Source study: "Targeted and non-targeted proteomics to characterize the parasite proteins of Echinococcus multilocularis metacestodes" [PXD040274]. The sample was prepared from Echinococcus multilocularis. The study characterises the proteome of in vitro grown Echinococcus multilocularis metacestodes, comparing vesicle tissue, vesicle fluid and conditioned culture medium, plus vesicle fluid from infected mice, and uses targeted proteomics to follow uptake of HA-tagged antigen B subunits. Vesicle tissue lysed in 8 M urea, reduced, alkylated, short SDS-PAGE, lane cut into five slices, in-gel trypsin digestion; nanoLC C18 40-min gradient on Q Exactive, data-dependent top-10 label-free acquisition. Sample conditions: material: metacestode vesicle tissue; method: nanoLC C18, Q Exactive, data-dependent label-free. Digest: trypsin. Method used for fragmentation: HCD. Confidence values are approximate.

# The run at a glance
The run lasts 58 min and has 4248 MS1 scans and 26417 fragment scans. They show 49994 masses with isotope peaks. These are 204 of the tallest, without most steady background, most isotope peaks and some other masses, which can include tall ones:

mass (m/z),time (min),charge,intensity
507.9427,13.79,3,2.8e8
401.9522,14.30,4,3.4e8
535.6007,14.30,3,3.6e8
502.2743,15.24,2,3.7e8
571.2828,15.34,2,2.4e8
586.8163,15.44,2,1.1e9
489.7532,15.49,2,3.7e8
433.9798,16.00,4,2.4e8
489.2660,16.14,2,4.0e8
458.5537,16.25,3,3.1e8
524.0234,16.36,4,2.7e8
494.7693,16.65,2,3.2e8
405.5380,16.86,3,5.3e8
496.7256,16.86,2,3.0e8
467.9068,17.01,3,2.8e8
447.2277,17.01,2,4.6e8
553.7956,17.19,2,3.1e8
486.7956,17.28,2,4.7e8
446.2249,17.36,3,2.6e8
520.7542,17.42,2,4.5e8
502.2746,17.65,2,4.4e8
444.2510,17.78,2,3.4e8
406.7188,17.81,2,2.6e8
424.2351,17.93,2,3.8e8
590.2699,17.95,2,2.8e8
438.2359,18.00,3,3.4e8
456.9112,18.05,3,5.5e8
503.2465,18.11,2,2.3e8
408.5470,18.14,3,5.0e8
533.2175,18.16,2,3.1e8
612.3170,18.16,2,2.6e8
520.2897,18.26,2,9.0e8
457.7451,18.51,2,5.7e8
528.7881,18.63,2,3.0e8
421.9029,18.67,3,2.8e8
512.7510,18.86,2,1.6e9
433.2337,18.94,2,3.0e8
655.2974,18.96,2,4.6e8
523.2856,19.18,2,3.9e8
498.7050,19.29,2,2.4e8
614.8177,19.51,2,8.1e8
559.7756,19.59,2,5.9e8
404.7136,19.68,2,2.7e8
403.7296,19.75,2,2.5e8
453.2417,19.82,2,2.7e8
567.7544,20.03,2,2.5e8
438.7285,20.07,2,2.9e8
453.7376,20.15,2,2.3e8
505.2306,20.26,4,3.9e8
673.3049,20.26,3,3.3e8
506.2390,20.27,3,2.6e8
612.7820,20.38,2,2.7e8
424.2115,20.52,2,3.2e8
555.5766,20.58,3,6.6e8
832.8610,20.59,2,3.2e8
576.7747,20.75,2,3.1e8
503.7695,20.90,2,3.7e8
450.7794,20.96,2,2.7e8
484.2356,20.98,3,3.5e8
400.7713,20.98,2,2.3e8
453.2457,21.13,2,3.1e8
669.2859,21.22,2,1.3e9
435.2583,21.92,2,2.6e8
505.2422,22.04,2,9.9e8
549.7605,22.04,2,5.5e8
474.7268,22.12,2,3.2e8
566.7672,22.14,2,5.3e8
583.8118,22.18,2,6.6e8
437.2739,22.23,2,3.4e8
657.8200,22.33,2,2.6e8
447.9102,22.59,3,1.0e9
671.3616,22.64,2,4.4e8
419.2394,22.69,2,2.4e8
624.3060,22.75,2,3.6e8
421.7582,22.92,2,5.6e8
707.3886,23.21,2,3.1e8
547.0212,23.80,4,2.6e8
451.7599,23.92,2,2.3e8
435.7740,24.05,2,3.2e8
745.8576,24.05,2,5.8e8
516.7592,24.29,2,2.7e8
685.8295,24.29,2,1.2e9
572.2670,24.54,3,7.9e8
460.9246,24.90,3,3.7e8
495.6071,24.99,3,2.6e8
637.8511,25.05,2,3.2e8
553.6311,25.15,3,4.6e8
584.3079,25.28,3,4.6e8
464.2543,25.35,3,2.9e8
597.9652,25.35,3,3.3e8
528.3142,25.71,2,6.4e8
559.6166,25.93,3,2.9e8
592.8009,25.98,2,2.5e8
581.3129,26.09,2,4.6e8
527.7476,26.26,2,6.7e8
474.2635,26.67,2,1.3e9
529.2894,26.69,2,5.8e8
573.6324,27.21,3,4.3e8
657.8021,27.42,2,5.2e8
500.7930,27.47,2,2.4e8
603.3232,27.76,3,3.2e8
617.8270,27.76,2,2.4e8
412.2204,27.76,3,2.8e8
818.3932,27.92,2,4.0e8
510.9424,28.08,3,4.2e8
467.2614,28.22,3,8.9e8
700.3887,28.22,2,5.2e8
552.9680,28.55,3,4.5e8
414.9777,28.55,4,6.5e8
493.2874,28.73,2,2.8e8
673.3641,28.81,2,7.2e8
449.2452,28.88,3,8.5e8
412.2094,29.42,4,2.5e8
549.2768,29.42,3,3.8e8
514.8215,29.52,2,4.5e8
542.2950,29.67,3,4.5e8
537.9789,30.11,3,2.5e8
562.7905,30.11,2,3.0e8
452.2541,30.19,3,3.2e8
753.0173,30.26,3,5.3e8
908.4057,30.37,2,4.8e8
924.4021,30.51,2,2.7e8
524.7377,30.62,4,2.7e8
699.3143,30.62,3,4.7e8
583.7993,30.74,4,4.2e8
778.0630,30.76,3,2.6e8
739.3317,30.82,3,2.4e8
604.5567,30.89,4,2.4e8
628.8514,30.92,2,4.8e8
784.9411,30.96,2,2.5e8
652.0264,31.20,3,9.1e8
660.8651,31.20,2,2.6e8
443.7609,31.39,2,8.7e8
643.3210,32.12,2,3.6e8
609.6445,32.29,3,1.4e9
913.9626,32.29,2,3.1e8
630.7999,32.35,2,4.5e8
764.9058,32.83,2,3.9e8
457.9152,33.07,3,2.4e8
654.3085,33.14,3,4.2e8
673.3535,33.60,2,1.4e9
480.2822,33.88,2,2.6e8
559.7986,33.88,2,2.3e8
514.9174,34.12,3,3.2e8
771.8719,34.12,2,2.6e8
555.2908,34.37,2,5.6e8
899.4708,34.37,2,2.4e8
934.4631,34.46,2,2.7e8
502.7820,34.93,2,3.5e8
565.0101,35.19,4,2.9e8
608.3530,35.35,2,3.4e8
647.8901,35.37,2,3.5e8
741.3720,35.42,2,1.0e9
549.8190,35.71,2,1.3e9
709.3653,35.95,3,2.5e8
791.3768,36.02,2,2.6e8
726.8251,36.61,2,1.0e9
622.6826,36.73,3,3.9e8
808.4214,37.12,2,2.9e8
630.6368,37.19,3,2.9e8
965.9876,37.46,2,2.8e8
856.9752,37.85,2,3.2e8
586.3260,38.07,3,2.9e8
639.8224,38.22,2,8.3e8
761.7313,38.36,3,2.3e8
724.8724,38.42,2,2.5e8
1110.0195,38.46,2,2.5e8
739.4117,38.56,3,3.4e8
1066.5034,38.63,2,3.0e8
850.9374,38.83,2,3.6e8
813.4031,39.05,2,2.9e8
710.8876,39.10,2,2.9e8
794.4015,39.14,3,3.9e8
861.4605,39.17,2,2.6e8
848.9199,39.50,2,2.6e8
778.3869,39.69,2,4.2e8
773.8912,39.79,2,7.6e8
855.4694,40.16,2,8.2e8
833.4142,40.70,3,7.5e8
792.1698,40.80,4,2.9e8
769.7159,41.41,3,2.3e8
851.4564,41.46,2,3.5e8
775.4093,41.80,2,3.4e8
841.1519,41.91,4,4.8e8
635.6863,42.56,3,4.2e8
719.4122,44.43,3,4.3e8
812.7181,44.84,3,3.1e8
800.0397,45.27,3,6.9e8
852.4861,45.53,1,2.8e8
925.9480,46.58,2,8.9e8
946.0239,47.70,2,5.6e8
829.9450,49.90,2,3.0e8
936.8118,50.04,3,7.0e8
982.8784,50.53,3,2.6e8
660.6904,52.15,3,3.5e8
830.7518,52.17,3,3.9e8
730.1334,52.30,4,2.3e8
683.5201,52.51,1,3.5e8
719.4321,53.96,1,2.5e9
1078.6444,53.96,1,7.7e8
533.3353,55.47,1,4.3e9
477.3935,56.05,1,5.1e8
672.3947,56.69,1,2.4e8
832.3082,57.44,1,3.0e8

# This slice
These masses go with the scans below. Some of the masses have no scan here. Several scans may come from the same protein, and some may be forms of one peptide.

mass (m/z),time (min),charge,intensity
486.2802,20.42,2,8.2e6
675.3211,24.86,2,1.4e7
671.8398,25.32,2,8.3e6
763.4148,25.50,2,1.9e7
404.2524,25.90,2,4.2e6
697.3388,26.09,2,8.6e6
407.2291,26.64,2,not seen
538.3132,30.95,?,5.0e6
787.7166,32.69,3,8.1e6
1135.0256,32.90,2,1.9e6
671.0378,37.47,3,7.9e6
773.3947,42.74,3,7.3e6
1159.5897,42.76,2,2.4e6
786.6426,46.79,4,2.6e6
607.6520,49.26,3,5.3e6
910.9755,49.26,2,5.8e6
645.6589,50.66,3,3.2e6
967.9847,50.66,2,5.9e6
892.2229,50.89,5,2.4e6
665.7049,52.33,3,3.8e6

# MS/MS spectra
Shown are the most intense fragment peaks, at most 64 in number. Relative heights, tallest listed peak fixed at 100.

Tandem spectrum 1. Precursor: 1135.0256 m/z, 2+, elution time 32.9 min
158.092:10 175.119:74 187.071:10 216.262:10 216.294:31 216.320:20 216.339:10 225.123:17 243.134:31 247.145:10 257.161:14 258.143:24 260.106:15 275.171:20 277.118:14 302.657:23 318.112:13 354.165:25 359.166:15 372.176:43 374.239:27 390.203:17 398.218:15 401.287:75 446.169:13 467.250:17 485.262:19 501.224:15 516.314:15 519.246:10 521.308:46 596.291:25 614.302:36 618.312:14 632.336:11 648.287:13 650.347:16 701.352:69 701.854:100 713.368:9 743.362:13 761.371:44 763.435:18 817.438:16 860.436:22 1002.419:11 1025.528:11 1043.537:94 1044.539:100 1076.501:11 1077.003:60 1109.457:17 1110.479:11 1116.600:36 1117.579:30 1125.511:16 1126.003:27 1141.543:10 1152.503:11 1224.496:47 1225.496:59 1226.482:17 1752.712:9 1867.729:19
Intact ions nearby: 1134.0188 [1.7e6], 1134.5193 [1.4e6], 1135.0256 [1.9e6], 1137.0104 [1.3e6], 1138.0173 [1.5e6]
Top candidate: DAMQYAADSRDPETAEDLLR with an M+2 precursor
How sure: 0.90
From: Clathrin heavy chain (EmuJ_000122200, A0A087VZ25)
Ion assignments: 158.092 = y1-NH3, 175.119 = y1, 187.071 = b2, 318.112 = b3, 359.166 = int. DSR, 401.287 = y3, 446.169 = b4, 516.314 = y4, 701.352 = y12++, 701.854 = y12++ isotope, 817.438 = y7, 1025.528 = y9-H2O, 1043.537 = y9, 1044.539 = y9 isotope, 1076.501 = y19++, 1077.003 = y19++ isotope, 1125.511 = prec-NH3++, 1126.003 = prec-NH3++ isotope, 1141.543 = y10-NH3, 1224.496 = b11, 1225.496 = b11 isotope

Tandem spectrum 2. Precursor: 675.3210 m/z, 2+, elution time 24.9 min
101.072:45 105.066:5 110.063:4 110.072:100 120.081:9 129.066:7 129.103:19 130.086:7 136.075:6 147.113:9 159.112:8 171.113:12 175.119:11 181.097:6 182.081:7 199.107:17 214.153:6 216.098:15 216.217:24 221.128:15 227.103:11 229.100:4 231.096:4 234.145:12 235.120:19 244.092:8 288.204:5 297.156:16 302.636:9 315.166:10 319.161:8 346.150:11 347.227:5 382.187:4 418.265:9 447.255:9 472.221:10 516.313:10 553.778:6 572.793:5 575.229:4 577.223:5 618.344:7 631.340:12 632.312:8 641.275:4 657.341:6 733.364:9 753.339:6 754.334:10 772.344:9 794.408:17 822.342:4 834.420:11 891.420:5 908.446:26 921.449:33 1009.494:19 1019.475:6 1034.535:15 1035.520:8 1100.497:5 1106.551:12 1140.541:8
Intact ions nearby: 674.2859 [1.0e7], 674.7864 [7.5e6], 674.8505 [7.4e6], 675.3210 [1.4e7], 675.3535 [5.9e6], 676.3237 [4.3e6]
Top candidate: AGDPTNYDEVIR
How sure: 0.99
From: Clathrin heavy chain (EmuJ_000122200, A0A087VZ25)
Ion assignments: 101.072 = a2, 129.066 = b2, 136.075 = Y immonium, 175.119 = y1, 216.098 = a3, 244.092 = b3, 288.204 = y2, 516.313 = y4, 553.778 = y9++, 631.340 = y5, 794.408 = y6, 891.420 = y7-NH3, 908.446 = y7, 1009.494 = y8, 1106.551 = y9
Apparently also in the isolation window: VSQLSTDAEALSK (2+, m/z 674.85): 147.113 = y1, 234.145 = y2, 315.166 = b3, 347.227 = y3, 418.265 = y4, 618.344 = y6, 834.420 = y8, 921.449 = y9, 1034.535 = y10

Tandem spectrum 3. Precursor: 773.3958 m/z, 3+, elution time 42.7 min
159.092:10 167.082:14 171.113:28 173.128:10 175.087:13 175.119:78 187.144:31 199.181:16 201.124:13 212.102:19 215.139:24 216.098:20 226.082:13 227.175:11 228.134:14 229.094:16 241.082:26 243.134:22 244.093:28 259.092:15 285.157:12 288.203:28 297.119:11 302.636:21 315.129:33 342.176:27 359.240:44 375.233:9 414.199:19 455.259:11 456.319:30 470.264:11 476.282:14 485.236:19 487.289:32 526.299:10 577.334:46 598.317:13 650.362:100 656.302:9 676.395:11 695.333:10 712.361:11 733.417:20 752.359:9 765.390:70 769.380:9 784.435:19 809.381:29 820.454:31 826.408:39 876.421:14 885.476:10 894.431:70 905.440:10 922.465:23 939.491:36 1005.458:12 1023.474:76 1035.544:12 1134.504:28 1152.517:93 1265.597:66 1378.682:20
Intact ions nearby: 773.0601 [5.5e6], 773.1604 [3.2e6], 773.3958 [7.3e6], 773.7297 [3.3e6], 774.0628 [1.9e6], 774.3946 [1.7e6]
Top candidate: AVNEALNNLLIEEEDYQALR with an M+1 precursor
How sure: 0.99
From: Clathrin heavy chain (EmuJ_000122200, A0A087VZ25)
Ion assignments: 171.113 = b2, 175.119 = y1, 199.181 = int. LL-CO, 215.139 = int. IE-CO, 216.098 = int. NE-CO, 226.082 = int. NE-H2O, 227.175 = int. LL, 228.134 = int. LN, 229.094 = int. NN, 241.082 = int. EE-H2O, 243.134 = int. IE, 244.093 = int. NE, 259.092 = int. EE, 285.157 = b3, 288.203 = y2, 297.119 = int. NEA-H2O, 315.129 = int. NEA, 342.176 = int. LNN, 359.240 = y3, 414.199 = b4, 455.259 = int. LNNL, 485.236 = b5, 598.317 = b6, 650.362 = y5, 695.333 = b7-NH3, 712.361 = b7, 765.390 = y6, 809.381 = b8-NH3, 826.408 = b8, 876.421 = y7-H2O, 894.431 = y7, 922.465 = b9-NH3, 939.491 = b9, 1005.458 = y8-H2O, 1023.474 = y8, 1035.544 = b10-NH3, 1134.504 = y9-H2O, 1152.517 = y9, 1265.597 = y10, 1378.682 = y11

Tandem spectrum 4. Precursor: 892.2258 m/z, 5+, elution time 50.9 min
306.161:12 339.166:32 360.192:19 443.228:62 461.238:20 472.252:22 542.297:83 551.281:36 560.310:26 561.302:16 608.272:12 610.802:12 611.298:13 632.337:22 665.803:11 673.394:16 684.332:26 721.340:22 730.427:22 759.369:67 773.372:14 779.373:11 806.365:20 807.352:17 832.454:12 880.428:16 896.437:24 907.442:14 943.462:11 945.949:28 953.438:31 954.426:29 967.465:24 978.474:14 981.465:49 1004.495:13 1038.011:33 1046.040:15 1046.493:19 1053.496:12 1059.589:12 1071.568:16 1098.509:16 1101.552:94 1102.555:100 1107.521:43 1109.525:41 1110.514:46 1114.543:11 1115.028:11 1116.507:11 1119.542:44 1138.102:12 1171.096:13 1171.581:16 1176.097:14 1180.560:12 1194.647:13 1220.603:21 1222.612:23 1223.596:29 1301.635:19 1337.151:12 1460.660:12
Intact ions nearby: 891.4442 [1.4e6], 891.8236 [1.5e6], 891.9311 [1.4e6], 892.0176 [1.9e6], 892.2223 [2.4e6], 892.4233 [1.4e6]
Top candidate: AAEQAHLWAELVFLYDRYEEYDNAVQTMMAHPTEAWR with an M+2 precursor
How sure: 0.80
Other contenders: AAEQAHLWAELVFLYDRYEEYDN[+0.9840]AVQTMMAHPTEAWR with an M+1 precursor (0.05)
The extra dalton could be deamidation or an isotope peak.
From: Clathrin heavy chain (EmuJ_000122200, A0A087VZ25)
Ion assignments (top candidate): 608.272 = b6, 610.802 = b11++, 665.803 = y11++, 759.369 = y6, 779.373 = y13++, 806.365 = y14-NH3++, 896.437 = y7, 907.442 = b8, 967.465 = y8, 978.474 = b9, 1098.509 = y9, 1107.521 = b10, 1220.603 = b11

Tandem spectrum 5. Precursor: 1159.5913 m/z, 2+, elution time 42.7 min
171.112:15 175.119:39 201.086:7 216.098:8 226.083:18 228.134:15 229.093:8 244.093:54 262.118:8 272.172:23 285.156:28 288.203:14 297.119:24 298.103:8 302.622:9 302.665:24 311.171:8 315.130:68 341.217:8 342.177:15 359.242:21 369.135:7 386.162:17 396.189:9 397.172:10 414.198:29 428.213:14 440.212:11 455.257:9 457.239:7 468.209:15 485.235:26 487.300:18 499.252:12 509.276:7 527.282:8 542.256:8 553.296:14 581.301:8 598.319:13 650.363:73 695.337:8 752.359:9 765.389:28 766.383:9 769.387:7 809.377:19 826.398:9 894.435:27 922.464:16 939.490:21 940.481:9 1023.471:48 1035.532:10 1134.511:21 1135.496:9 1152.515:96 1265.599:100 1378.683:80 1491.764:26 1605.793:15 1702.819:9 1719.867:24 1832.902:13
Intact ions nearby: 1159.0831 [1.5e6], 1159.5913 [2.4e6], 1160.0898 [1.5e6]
Top candidate: AVNEALNNLLIEEEDYQALR with an M+1 precursor
How sure: 0.99
From: Clathrin heavy chain (EmuJ_000122200, A0A087VZ25)
Ion assignments: 171.112 = b2, 175.119 = y1, 201.086 = int. EA, 216.098 = int. NE-CO, 226.083 = int. NE-H2O, 228.134 = int. LN, 229.093 = int. NN, 244.093 = int. NE, 285.156 = b3, 288.203 = y2, 297.119 = int. NEA-H2O, 315.130 = int. NEA, 341.217 = int. NLL, 342.177 = int. LNN, 359.242 = y3, 396.189 = b4-H2O, 397.172 = b4-NH3, 414.198 = b4, 428.213 = int. NEAL, 457.239 = a5, 468.209 = b5-NH3, 485.235 = b5, 487.300 = y4, 598.319 = b6, 650.363 = y5, 695.337 = b7-NH3, 765.389 = y6, 809.377 = b8-NH3, 826.398 = b8, 894.435 = y7, 922.464 = b9-NH3, 939.490 = b9, 1023.471 = y8, 1134.511 = y9-H2O, 1135.496 = y9-NH3, 1152.515 = y9, 1265.599 = y10, 1378.683 = y11, 1491.764 = y12, 1702.819 = y14-NH3, 1719.867 = y14

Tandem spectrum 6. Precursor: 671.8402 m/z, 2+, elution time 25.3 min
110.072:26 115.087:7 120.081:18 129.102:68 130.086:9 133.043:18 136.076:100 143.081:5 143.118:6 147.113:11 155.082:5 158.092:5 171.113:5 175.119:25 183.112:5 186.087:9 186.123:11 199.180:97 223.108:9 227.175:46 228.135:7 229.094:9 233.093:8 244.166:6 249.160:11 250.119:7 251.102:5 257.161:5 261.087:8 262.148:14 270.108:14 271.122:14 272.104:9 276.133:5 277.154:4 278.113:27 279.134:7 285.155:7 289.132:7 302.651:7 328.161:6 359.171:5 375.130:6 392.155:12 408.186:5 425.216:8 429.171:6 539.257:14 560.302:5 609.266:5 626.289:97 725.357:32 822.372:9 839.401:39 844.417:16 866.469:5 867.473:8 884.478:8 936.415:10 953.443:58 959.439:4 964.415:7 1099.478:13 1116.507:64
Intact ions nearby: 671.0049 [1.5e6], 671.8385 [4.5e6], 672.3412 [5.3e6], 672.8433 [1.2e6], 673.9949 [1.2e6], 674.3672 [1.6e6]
Top candidate: LLYNNVSNYSR
How sure: 0.99
From: Clathrin heavy chain (EmuJ_000122200, A0A087VZ25)
Ion assignments: 136.076 = Y immonium, 158.092 = y1-NH3, 175.119 = y1, 199.180 = a2, 223.108 = int. YS-CO, 227.175 = b2, 229.094 = int. NN, 233.093 = int. YS-H2O, 249.160 = int. LY-CO, 250.119 = int. YN-CO, 251.102 = int. YS, 262.148 = y2, 277.154 = int. LY, 278.113 = int. YN, 328.161 = int. NNV, 392.155 = int. YNN, 408.186 = y3-NH3, 425.216 = y3, 539.257 = y4, 609.266 = y5-NH3, 626.289 = y5, 725.357 = y6, 822.372 = y7-NH3, 839.401 = y7, 936.415 = y8-NH3, 953.443 = y8, 1099.478 = y9-NH3, 1116.507 = y9

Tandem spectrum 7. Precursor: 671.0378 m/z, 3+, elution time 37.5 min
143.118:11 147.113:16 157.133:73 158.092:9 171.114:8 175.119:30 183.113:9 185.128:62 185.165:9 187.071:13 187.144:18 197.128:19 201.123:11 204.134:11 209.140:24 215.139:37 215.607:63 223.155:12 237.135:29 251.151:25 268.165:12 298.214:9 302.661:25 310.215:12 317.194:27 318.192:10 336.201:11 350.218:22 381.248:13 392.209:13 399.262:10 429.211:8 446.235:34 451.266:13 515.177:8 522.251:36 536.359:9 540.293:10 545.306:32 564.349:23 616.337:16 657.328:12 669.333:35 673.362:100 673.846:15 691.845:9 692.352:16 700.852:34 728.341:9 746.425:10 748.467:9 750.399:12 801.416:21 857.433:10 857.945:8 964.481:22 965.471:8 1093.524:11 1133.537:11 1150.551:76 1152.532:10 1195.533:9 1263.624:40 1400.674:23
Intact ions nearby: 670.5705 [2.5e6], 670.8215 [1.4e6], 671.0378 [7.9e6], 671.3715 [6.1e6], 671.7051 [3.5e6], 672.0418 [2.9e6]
Top candidate: LAITLVHLGEYQGAVEAAR
How sure: 0.99
From: Clathrin heavy chain (EmuJ_000122200, A0A087VZ25)
Ion assignments: 143.118 = int. LG-CO, 157.133 = a2, 158.092 = y1-NH3, 171.114 = int. LG, 175.119 = y1, 185.128 = b2, 187.071 = int. GE, 187.144 = int. IT-CO, 197.128 = int. IT-H2O, 209.140 = int. VH-CO, 215.139 = int. IT, 223.155 = int. HL-CO, 237.135 = int. VH, 251.151 = int. HL, 298.214 = b3, 317.194 = y3, 350.218 = int. LVH, 381.248 = b4-H2O, 392.209 = y8-H2O++, 399.262 = b4, 429.211 = y4-NH3, 446.235 = y4, 451.266 = int. TLVH, 545.306 = y5, 616.337 = y6, 673.362 = y7, 691.845 = y13-H2O++, 700.852 = y13++, 748.467 = b7, 750.399 = y14++, 801.416 = y8, 857.433 = y16++, 964.481 = y9, 1093.524 = y10, 1133.537 = y11-NH3, 1150.551 = y11, 1263.624 = y12, 1400.674 = y13

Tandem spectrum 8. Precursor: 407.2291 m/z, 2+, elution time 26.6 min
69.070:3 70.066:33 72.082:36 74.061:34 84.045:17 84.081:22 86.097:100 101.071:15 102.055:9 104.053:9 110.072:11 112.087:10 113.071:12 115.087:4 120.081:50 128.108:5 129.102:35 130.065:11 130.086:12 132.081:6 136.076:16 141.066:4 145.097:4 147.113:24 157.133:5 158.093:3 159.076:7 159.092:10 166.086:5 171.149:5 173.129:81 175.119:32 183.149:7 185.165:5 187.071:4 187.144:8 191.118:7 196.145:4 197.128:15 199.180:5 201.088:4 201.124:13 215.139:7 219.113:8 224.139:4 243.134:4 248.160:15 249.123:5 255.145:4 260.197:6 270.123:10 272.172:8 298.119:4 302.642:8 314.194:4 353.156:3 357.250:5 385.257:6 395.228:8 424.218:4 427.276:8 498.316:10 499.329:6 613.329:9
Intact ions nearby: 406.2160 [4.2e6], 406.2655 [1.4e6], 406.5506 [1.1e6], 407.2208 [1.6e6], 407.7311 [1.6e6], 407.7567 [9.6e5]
Top candidate: TVAFFTK
How sure: 0.95
From: Clathrin heavy chain (EmuJ_000122200, A0A087VZ25)
Ion assignments: 72.082 = V immonium, 74.061 = a1, 84.081 = K-NH3 immonium, 120.081 = F immonium, 129.102 = y1-H2O, 130.086 = y1-NH3, 147.113 = y1, 173.129 = a2, 201.124 = b2, 248.160 = y2, 395.228 = y3, 613.329 = y5

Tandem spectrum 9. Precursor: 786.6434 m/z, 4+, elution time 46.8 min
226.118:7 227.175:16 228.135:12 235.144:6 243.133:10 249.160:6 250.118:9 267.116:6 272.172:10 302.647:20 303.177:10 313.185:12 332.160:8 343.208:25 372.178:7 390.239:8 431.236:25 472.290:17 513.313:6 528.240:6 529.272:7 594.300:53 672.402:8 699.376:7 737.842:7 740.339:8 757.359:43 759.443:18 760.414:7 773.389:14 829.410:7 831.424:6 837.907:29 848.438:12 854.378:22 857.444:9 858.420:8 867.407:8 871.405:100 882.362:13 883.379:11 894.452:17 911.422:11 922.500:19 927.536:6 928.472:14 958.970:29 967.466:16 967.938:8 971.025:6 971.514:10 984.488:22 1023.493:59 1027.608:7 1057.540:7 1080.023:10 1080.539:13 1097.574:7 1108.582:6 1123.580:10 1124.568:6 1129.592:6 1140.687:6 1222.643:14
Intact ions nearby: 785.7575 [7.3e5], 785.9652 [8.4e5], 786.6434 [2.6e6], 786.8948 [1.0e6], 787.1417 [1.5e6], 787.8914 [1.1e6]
Top candidate: LAQMC[+57.0215]GLHIVVHADELEELINYYQQR with an M+1 precursor
How sure: 0.99
From: Clathrin heavy chain (EmuJ_000122200, A0A087VZ25)
Ion assignments: 227.175 = int. LI, 228.135 = int. IN, 243.133 = int. EL, 303.177 = y2, 313.185 = b3, 372.178 = int. ELE, 431.236 = y3, 594.300 = y4, 740.339 = y5-NH3, 757.359 = y5, 773.389 = b14++, 837.907 = b15++, 854.378 = y6-NH3, 871.405 = y6, 894.452 = b16++, 911.422 = b8, 958.970 = b17++, 967.466 = y7-NH3, 984.488 = y7, 1023.493 = b18++, 1080.539 = y8-NH3, 1097.574 = y8, 1123.580 = b10, 1222.643 = b11

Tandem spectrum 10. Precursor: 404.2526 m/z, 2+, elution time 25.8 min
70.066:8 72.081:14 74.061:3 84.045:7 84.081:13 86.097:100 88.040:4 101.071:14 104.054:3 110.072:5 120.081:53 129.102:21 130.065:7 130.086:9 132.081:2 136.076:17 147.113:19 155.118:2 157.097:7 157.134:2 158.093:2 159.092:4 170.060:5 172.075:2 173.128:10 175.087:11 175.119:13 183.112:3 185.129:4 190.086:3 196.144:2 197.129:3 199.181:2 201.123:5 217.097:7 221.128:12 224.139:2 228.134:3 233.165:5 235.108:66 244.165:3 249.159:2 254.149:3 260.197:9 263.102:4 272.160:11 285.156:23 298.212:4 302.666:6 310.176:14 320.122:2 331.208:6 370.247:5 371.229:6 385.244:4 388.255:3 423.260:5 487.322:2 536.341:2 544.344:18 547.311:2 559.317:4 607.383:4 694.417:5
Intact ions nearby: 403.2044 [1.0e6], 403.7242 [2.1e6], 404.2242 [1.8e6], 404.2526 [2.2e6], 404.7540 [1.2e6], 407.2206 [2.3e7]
Top candidate: LSALLYK
How sure: 0.99
From: Clathrin heavy chain (EmuJ_000122200, A0A087VZ25)
Ion assignments: 84.081 = K-NH3 immonium, 86.097 = L/I immonium, 129.102 = y1-H2O, 130.086 = y1-NH3, 136.076 = Y immonium, 147.113 = y1, 173.128 = a2, 183.112 = b2-H2O, 201.123 = b2, 244.165 = a3, 254.149 = b3-H2O, 272.160 = b3, 298.212 = int. ALL, 310.176 = y2, 385.244 = b4, 423.260 = y3, 536.341 = y4, 607.383 = y5, 694.417 = y6

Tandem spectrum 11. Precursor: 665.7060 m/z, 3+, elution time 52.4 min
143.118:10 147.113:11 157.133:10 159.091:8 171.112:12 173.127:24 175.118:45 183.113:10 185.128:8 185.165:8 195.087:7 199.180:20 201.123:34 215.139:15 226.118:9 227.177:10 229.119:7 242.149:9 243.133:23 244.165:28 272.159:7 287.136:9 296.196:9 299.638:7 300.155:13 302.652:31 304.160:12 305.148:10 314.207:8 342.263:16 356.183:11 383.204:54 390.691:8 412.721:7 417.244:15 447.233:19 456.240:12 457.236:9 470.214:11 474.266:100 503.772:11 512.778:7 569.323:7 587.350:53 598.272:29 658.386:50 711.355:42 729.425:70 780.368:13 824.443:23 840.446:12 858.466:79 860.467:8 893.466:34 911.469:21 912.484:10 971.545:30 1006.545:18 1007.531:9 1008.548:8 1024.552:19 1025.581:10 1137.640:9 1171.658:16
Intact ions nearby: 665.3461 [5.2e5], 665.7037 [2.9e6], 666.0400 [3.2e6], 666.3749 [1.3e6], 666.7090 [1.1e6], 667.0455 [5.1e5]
Top candidate: GHFQQLISLLEAALGLER
How sure: 0.99
From: Clathrin heavy chain (EmuJ_000122200, A0A087VZ25)
Ion assignments: 143.118 = int. LG-CO, 157.133 = int. AL-CO, 171.112 = int. LG, 173.127 = int. IS-CO, 175.118 = y1, 183.113 = int. IS-H2O, 185.128 = int. AL, 195.087 = b2, 199.180 = int. LI-CO, 201.123 = int. IS, 215.139 = int. LE-CO, 227.177 = int. LI, 242.149 = int. QL, 243.133 = int. LE, 287.136 = y2-NH3, 296.196 = int. LIS-H2O, 299.638 = b5++, 300.155 = int. GLE, 304.160 = y2, 314.207 = int. LIS, 356.183 = b6++, 412.721 = b7++, 417.244 = y3, 447.233 = b8-H2O++, 456.240 = b8++, 457.236 = y4-NH3, 470.214 = b4, 474.266 = y4, 503.772 = b9-H2O++, 512.778 = b9++, 569.323 = b10++, 587.350 = y5, 598.272 = b5, 658.386 = y6, 711.355 = b6, 729.425 = y7, 824.443 = b7, 840.446 = y8-H2O, 858.466 = y8, 893.466 = b8-H2O, 911.469 = b8, 971.545 = y9, 1006.545 = b9-H2O, 1007.531 = b9-NH3, 1024.552 = b9, 1137.640 = b10, 1171.658 = y11

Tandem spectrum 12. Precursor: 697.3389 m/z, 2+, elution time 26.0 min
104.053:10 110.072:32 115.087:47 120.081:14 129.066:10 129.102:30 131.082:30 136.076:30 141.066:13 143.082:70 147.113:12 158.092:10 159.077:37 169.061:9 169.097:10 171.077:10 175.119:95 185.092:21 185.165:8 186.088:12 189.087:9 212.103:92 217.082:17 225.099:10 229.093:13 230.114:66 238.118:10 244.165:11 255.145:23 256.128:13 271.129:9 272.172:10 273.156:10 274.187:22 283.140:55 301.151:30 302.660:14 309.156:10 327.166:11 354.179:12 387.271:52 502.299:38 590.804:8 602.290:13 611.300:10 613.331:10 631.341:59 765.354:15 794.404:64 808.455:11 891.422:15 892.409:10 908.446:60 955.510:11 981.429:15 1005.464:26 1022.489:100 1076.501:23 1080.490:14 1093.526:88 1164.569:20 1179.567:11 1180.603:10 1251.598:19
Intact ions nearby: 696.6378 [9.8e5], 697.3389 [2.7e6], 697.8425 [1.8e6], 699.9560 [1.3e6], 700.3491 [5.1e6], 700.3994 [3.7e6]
Top candidate: AASAANNYEDLVR
How sure: 0.99
From: Clathrin heavy chain (EmuJ_000122200, A0A087VZ25)
Ion assignments: 115.087 = a2, 131.082 = int. AS-CO, 136.076 = Y immonium, 141.066 = int. AS-H2O, 143.082 = b2, 158.092 = y1-NH3, 159.077 = int. AS, 175.119 = y1, 186.088 = int. AN, 212.103 = b3-H2O, 229.093 = int. NN, 230.114 = b3, 273.156 = a4, 274.187 = y2, 283.140 = b4-H2O, 301.151 = b4, 354.179 = b5-H2O, 387.271 = y3, 502.299 = y4, 613.331 = y5-H2O, 631.341 = y5, 794.404 = y6, 891.422 = y7-NH3, 908.446 = y7, 1005.464 = y8-NH3, 1022.489 = y8, 1076.501 = y9-NH3, 1093.526 = y9, 1164.569 = y10, 1251.598 = y11

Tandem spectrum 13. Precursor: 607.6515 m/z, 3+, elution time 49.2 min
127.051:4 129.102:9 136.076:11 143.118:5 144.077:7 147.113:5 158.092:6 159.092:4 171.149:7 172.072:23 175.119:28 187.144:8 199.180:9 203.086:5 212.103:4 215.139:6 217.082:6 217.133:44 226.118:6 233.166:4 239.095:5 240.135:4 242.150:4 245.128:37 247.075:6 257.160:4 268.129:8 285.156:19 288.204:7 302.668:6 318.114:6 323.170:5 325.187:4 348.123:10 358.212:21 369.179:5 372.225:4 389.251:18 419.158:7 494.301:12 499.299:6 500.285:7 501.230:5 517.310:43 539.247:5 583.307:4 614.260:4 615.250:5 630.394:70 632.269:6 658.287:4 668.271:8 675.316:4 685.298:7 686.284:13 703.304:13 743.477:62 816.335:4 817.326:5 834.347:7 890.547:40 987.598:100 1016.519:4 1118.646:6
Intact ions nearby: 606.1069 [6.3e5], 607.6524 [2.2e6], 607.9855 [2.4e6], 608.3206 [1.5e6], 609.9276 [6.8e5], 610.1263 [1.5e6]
Top candidate: NGLTDMAMPFLIQTIR
How sure: 0.99
From: Clathrin heavy chain (EmuJ_000122200, A0A087VZ25)
Ion assignments: 144.077 = a2, 158.092 = y1-NH3, 172.072 = b2, 175.119 = y1, 187.144 = int. LT-CO, 203.086 = int. MA, 215.139 = int. LT, 217.082 = int. TD, 217.133 = int. PF-CO, 242.150 = int. IQ, 245.128 = int. PF, 247.075 = int. DM, 257.160 = a3, 268.129 = b3-NH3, 285.156 = b3, 288.204 = y2, 318.114 = int. DMA, 348.123 = int. TDM, 358.212 = int. PFL, 369.179 = b4-NH3, 372.225 = y3-NH3, 389.251 = y3, 419.158 = int. TDMA, 494.301 = y8++, 499.299 = y4-H2O, 500.285 = y4-NH3, 501.230 = b5, 517.310 = y4, 614.260 = b6-H2O, 615.250 = b6-NH3, 630.394 = y5, 632.269 = b6, 675.316 = a7, 685.298 = b7-H2O, 686.284 = b7-NH3, 703.304 = b7, 743.477 = y6, 816.335 = b8-H2O, 817.326 = b8-NH3, 834.347 = b8, 890.547 = y7, 987.598 = y8, 1118.646 = y9

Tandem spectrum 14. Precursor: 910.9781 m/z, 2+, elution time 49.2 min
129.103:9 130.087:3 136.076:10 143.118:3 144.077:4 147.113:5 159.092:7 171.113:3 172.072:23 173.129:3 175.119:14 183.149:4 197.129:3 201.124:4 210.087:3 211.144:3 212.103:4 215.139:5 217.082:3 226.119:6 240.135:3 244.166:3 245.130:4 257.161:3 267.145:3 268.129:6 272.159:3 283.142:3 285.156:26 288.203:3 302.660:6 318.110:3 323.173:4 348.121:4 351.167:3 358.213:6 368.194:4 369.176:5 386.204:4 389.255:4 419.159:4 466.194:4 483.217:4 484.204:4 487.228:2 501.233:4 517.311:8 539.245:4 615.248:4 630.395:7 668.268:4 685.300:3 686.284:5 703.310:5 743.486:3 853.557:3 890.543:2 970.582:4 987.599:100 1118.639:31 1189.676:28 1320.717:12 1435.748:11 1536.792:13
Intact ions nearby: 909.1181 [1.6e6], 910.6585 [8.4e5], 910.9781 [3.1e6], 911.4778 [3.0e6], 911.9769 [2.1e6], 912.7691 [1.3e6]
Same neutral mass as scan 13, in a different charge state and at about the same time. Shared peaks include that scan's y1, y2, y3, y4, y5, y7, y8 and y9.
Top candidate: NGLTDMAMPFLIQTIR
How sure: 0.99
From: Clathrin heavy chain (EmuJ_000122200, A0A087VZ25)
Ion assignments: 143.118 = int. GL-CO, 144.077 = a2, 171.113 = int. GL, 172.072 = b2, 175.119 = y1, 197.129 = int. LT-H2O, 215.139 = int. LT, 217.082 = int. TD, 245.130 = int. PF, 257.161 = a3, 267.145 = b3-H2O, 268.129 = b3-NH3, 272.159 = int. GLT, 285.156 = b3, 288.203 = y2, 318.110 = int. DMA, 348.121 = int. TDM, 358.213 = int. PFL, 368.194 = b4-H2O, 369.176 = b4-NH3, 386.204 = b4, 389.255 = y3, 419.159 = int. TDMA, 483.217 = b5-H2O, 484.204 = b5-NH3, 501.233 = b5, 517.311 = y4, 615.248 = b6-NH3, 630.395 = y5, 685.300 = b7-H2O, 686.284 = b7-NH3, 703.310 = b7, 890.543 = y7, 987.599 = y8, 1118.639 = y9, 1189.676 = y10, 1320.717 = y11, 1435.748 = y12, 1536.792 = y13

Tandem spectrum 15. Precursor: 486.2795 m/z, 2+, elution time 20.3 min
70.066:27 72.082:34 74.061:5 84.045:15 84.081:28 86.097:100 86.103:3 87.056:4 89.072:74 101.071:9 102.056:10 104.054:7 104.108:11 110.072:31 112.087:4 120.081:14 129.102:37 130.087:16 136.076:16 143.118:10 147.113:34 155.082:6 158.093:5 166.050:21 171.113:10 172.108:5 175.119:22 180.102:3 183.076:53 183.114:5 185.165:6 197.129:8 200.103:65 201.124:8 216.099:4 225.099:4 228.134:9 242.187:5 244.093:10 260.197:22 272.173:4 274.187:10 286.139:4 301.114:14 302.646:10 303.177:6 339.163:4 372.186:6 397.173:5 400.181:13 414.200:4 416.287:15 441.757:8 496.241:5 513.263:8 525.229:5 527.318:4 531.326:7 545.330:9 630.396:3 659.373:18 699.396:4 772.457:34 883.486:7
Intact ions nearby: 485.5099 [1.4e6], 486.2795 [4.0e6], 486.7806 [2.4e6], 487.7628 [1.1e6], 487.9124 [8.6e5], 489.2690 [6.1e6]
Top candidate: AQLNEGVIK
How sure: 0.99
From: Clathrin heavy chain (EmuJ_000122200, A0A087VZ25)
Ion assignments: 72.082 = V immonium, 84.045 = E-H2O immonium, 84.081 = K-NH3 immonium, 86.097 = L/I immonium, 87.056 = N immonium, 101.071 = Q immonium, 102.056 = E immonium, 129.102 = y1-H2O, 130.087 = y1-NH3, 147.113 = y1, 172.108 = a2, 183.076 = b2-NH3, 200.103 = b2, 216.099 = int. NE-CO, 228.134 = int. LN, 242.187 = y2-H2O, 244.093 = int. NE, 260.197 = y2, 286.139 = int. EGV, 301.114 = int. NEG, 400.181 = int. NEGV, 414.200 = int. LNEG, 416.287 = y4, 441.757 = y8-H2O++, 527.318 = y5-H2O, 545.330 = y5, 659.373 = y6, 772.457 = y7, 883.486 = y8-NH3

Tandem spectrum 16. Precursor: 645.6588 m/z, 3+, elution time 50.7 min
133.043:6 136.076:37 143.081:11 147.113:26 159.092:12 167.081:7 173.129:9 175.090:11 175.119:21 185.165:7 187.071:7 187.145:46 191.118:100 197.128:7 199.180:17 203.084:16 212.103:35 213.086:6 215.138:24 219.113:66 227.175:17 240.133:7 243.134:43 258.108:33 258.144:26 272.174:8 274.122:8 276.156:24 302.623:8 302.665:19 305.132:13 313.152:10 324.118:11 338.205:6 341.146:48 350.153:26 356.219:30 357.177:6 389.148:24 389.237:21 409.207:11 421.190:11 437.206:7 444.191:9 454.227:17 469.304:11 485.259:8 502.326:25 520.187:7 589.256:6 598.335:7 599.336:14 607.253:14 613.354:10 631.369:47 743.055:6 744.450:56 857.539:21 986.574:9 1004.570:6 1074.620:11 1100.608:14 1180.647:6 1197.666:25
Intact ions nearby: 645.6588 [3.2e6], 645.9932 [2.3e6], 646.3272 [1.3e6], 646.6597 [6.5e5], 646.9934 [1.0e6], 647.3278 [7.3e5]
Top candidate: AFMAADMPNELIELLEK
How sure: 0.99
From: Clathrin heavy chain (EmuJ_000122200, A0A087VZ25)
Ion assignments: 143.081 = int. AA, 147.113 = y1, 175.090 = int. MA-CO, 187.071 = int. AD, 191.118 = a2, 199.180 = int. LI-CO, 203.084 = int. MA, 212.103 = int. PN, 215.138 = int. EL-CO, 219.113 = b2, 227.175 = int. LI, 243.134 = int. EL, 258.108 = int. AAD, 258.144 = y2-H2O, 274.122 = int. MAA, 276.156 = y2, 338.205 = int. ELI-H2O, 341.146 = int. PNE, 350.153 = b3, 356.219 = int. ELI, 357.177 = int. NEL, 389.148 = int. MAAD, 389.237 = y3, 421.190 = b4, 454.227 = int. PNEL, 469.304 = int. LIEL, 485.259 = int. ELIE, 502.326 = y4, 599.336 = y10++, 607.253 = b6, 613.354 = y5-H2O, 631.369 = y5, 744.450 = y6, 857.539 = y7, 986.574 = y8, 1100.608 = y9, 1180.647 = y10-NH3, 1197.666 = y10

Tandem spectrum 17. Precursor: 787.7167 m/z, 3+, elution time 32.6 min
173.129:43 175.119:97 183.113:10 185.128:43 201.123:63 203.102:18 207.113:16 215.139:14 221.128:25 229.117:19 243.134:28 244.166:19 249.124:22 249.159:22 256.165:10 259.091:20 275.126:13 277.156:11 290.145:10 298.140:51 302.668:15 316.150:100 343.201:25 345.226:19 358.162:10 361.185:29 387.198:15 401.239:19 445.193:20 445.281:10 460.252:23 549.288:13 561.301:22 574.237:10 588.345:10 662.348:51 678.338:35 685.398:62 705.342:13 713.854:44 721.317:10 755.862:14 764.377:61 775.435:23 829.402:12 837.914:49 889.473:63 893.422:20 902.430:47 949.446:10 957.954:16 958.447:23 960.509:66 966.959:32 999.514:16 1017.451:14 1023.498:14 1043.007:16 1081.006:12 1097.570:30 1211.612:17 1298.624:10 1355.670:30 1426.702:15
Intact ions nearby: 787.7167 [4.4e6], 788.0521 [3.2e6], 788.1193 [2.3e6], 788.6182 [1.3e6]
Top candidate: LSDLEEFTAGSNHANITTVADR
How sure: 0.99
From: Clathrin heavy chain (EmuJ_000122200, A0A087VZ25)
Ion assignments: 173.129 = a2, 175.119 = y1, 183.113 = b2-H2O, 201.123 = b2, 203.102 = int. TT, 215.139 = int. IT, 221.128 = int. FT-CO, 229.117 = int. DL, 243.134 = int. LE, 249.124 = int. FT, 259.091 = int. EE, 290.145 = y2, 298.140 = b3-H2O, 316.150 = b3, 358.162 = int. DLE, 361.185 = y3, 445.193 = int. SDLE, 460.252 = y4, 549.288 = y10++, 561.301 = y5, 662.348 = y6, 678.338 = y13++, 705.342 = y14-NH3++, 713.854 = y14++, 755.862 = y15-NH3++, 764.377 = y15++, 775.435 = y7, 829.402 = y16-NH3++, 837.914 = y16++, 889.473 = y8, 893.422 = y17-H2O++, 902.430 = y17++, 957.954 = y18-H2O++, 958.447 = y18-NH3++, 960.509 = y9, 966.959 = y18++, 1023.498 = y19++, 1081.006 = y20++, 1097.570 = y10, 1211.612 = y11, 1355.670 = y13, 1426.702 = y14

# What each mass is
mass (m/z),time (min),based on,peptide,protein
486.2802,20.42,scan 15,AQLNEGVIK,Clathrin heavy chain (A0A087VZ25)
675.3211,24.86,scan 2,AGDPTNYDEVIR,Clathrin heavy chain (A0A087VZ25)
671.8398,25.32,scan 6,LLYNNVSNYSR,Clathrin heavy chain (A0A087VZ25)
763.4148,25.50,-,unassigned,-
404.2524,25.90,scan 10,LSALLYK,Clathrin heavy chain (A0A087VZ25)
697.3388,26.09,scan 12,AASAANNYEDLVR,Clathrin heavy chain (A0A087VZ25)
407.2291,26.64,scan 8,TVAFFTK,Clathrin heavy chain (A0A087VZ25)
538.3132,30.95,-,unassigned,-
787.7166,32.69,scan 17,LSDLEEFTAGSNHANITTVADR,Clathrin heavy chain (A0A087VZ25)
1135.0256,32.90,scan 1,DAMQYAADSRDPETAEDLLR with an M+2 precursor,Clathrin heavy chain (A0A087VZ25)
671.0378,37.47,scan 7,LAITLVHLGEYQGAVEAAR,Clathrin heavy chain (A0A087VZ25)
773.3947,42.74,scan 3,AVNEALNNLLIEEEDYQALR with an M+1 precursor,Clathrin heavy chain (A0A087VZ25)
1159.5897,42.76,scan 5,AVNEALNNLLIEEEDYQALR with an M+1 precursor,Clathrin heavy chain (A0A087VZ25)
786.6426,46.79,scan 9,LAQMC[+57.0215]GLHIVVHADELEELINYYQQR with an M+1 precursor,Clathrin heavy chain (A0A087VZ25)
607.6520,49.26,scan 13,NGLTDMAMPFLIQTIR,Clathrin heavy chain (A0A087VZ25)
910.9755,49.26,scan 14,NGLTDMAMPFLIQTIR,Clathrin heavy chain (A0A087VZ25)
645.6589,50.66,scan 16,AFMAADMPNELIELLEK,Clathrin heavy chain (A0A087VZ25)
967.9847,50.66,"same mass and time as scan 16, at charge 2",AFMAADMPNELIELLEK,Clathrin heavy chain (A0A087VZ25)
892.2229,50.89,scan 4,AAEQAHLWAELVFLYDRYEEYDNAVQTMMAHPTEAWR with an M+2 precursor (uncertain),Clathrin heavy chain (A0A087VZ25)
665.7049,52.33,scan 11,GHFQQLISLLEAALGLER,Clathrin heavy chain (A0A087VZ25)

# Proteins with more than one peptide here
- Scans 1, 2, 3, 4, 5, 6, 7, 8, 9, 10, 11, 12, 13, 14, 15, 16 and 17: 15 peptides of Clathrin heavy chain (EmuJ_000122200, A0A087VZ25). These scans cover residues 994-1010, 1114-1122, 1131-1155, 1183-1204, 1216-1245, 1268-1311, 1351-1387, 1435-1441, 1464-1483, 1512-1518, 1538-1557 and 1591-1606 of its 1680 residues.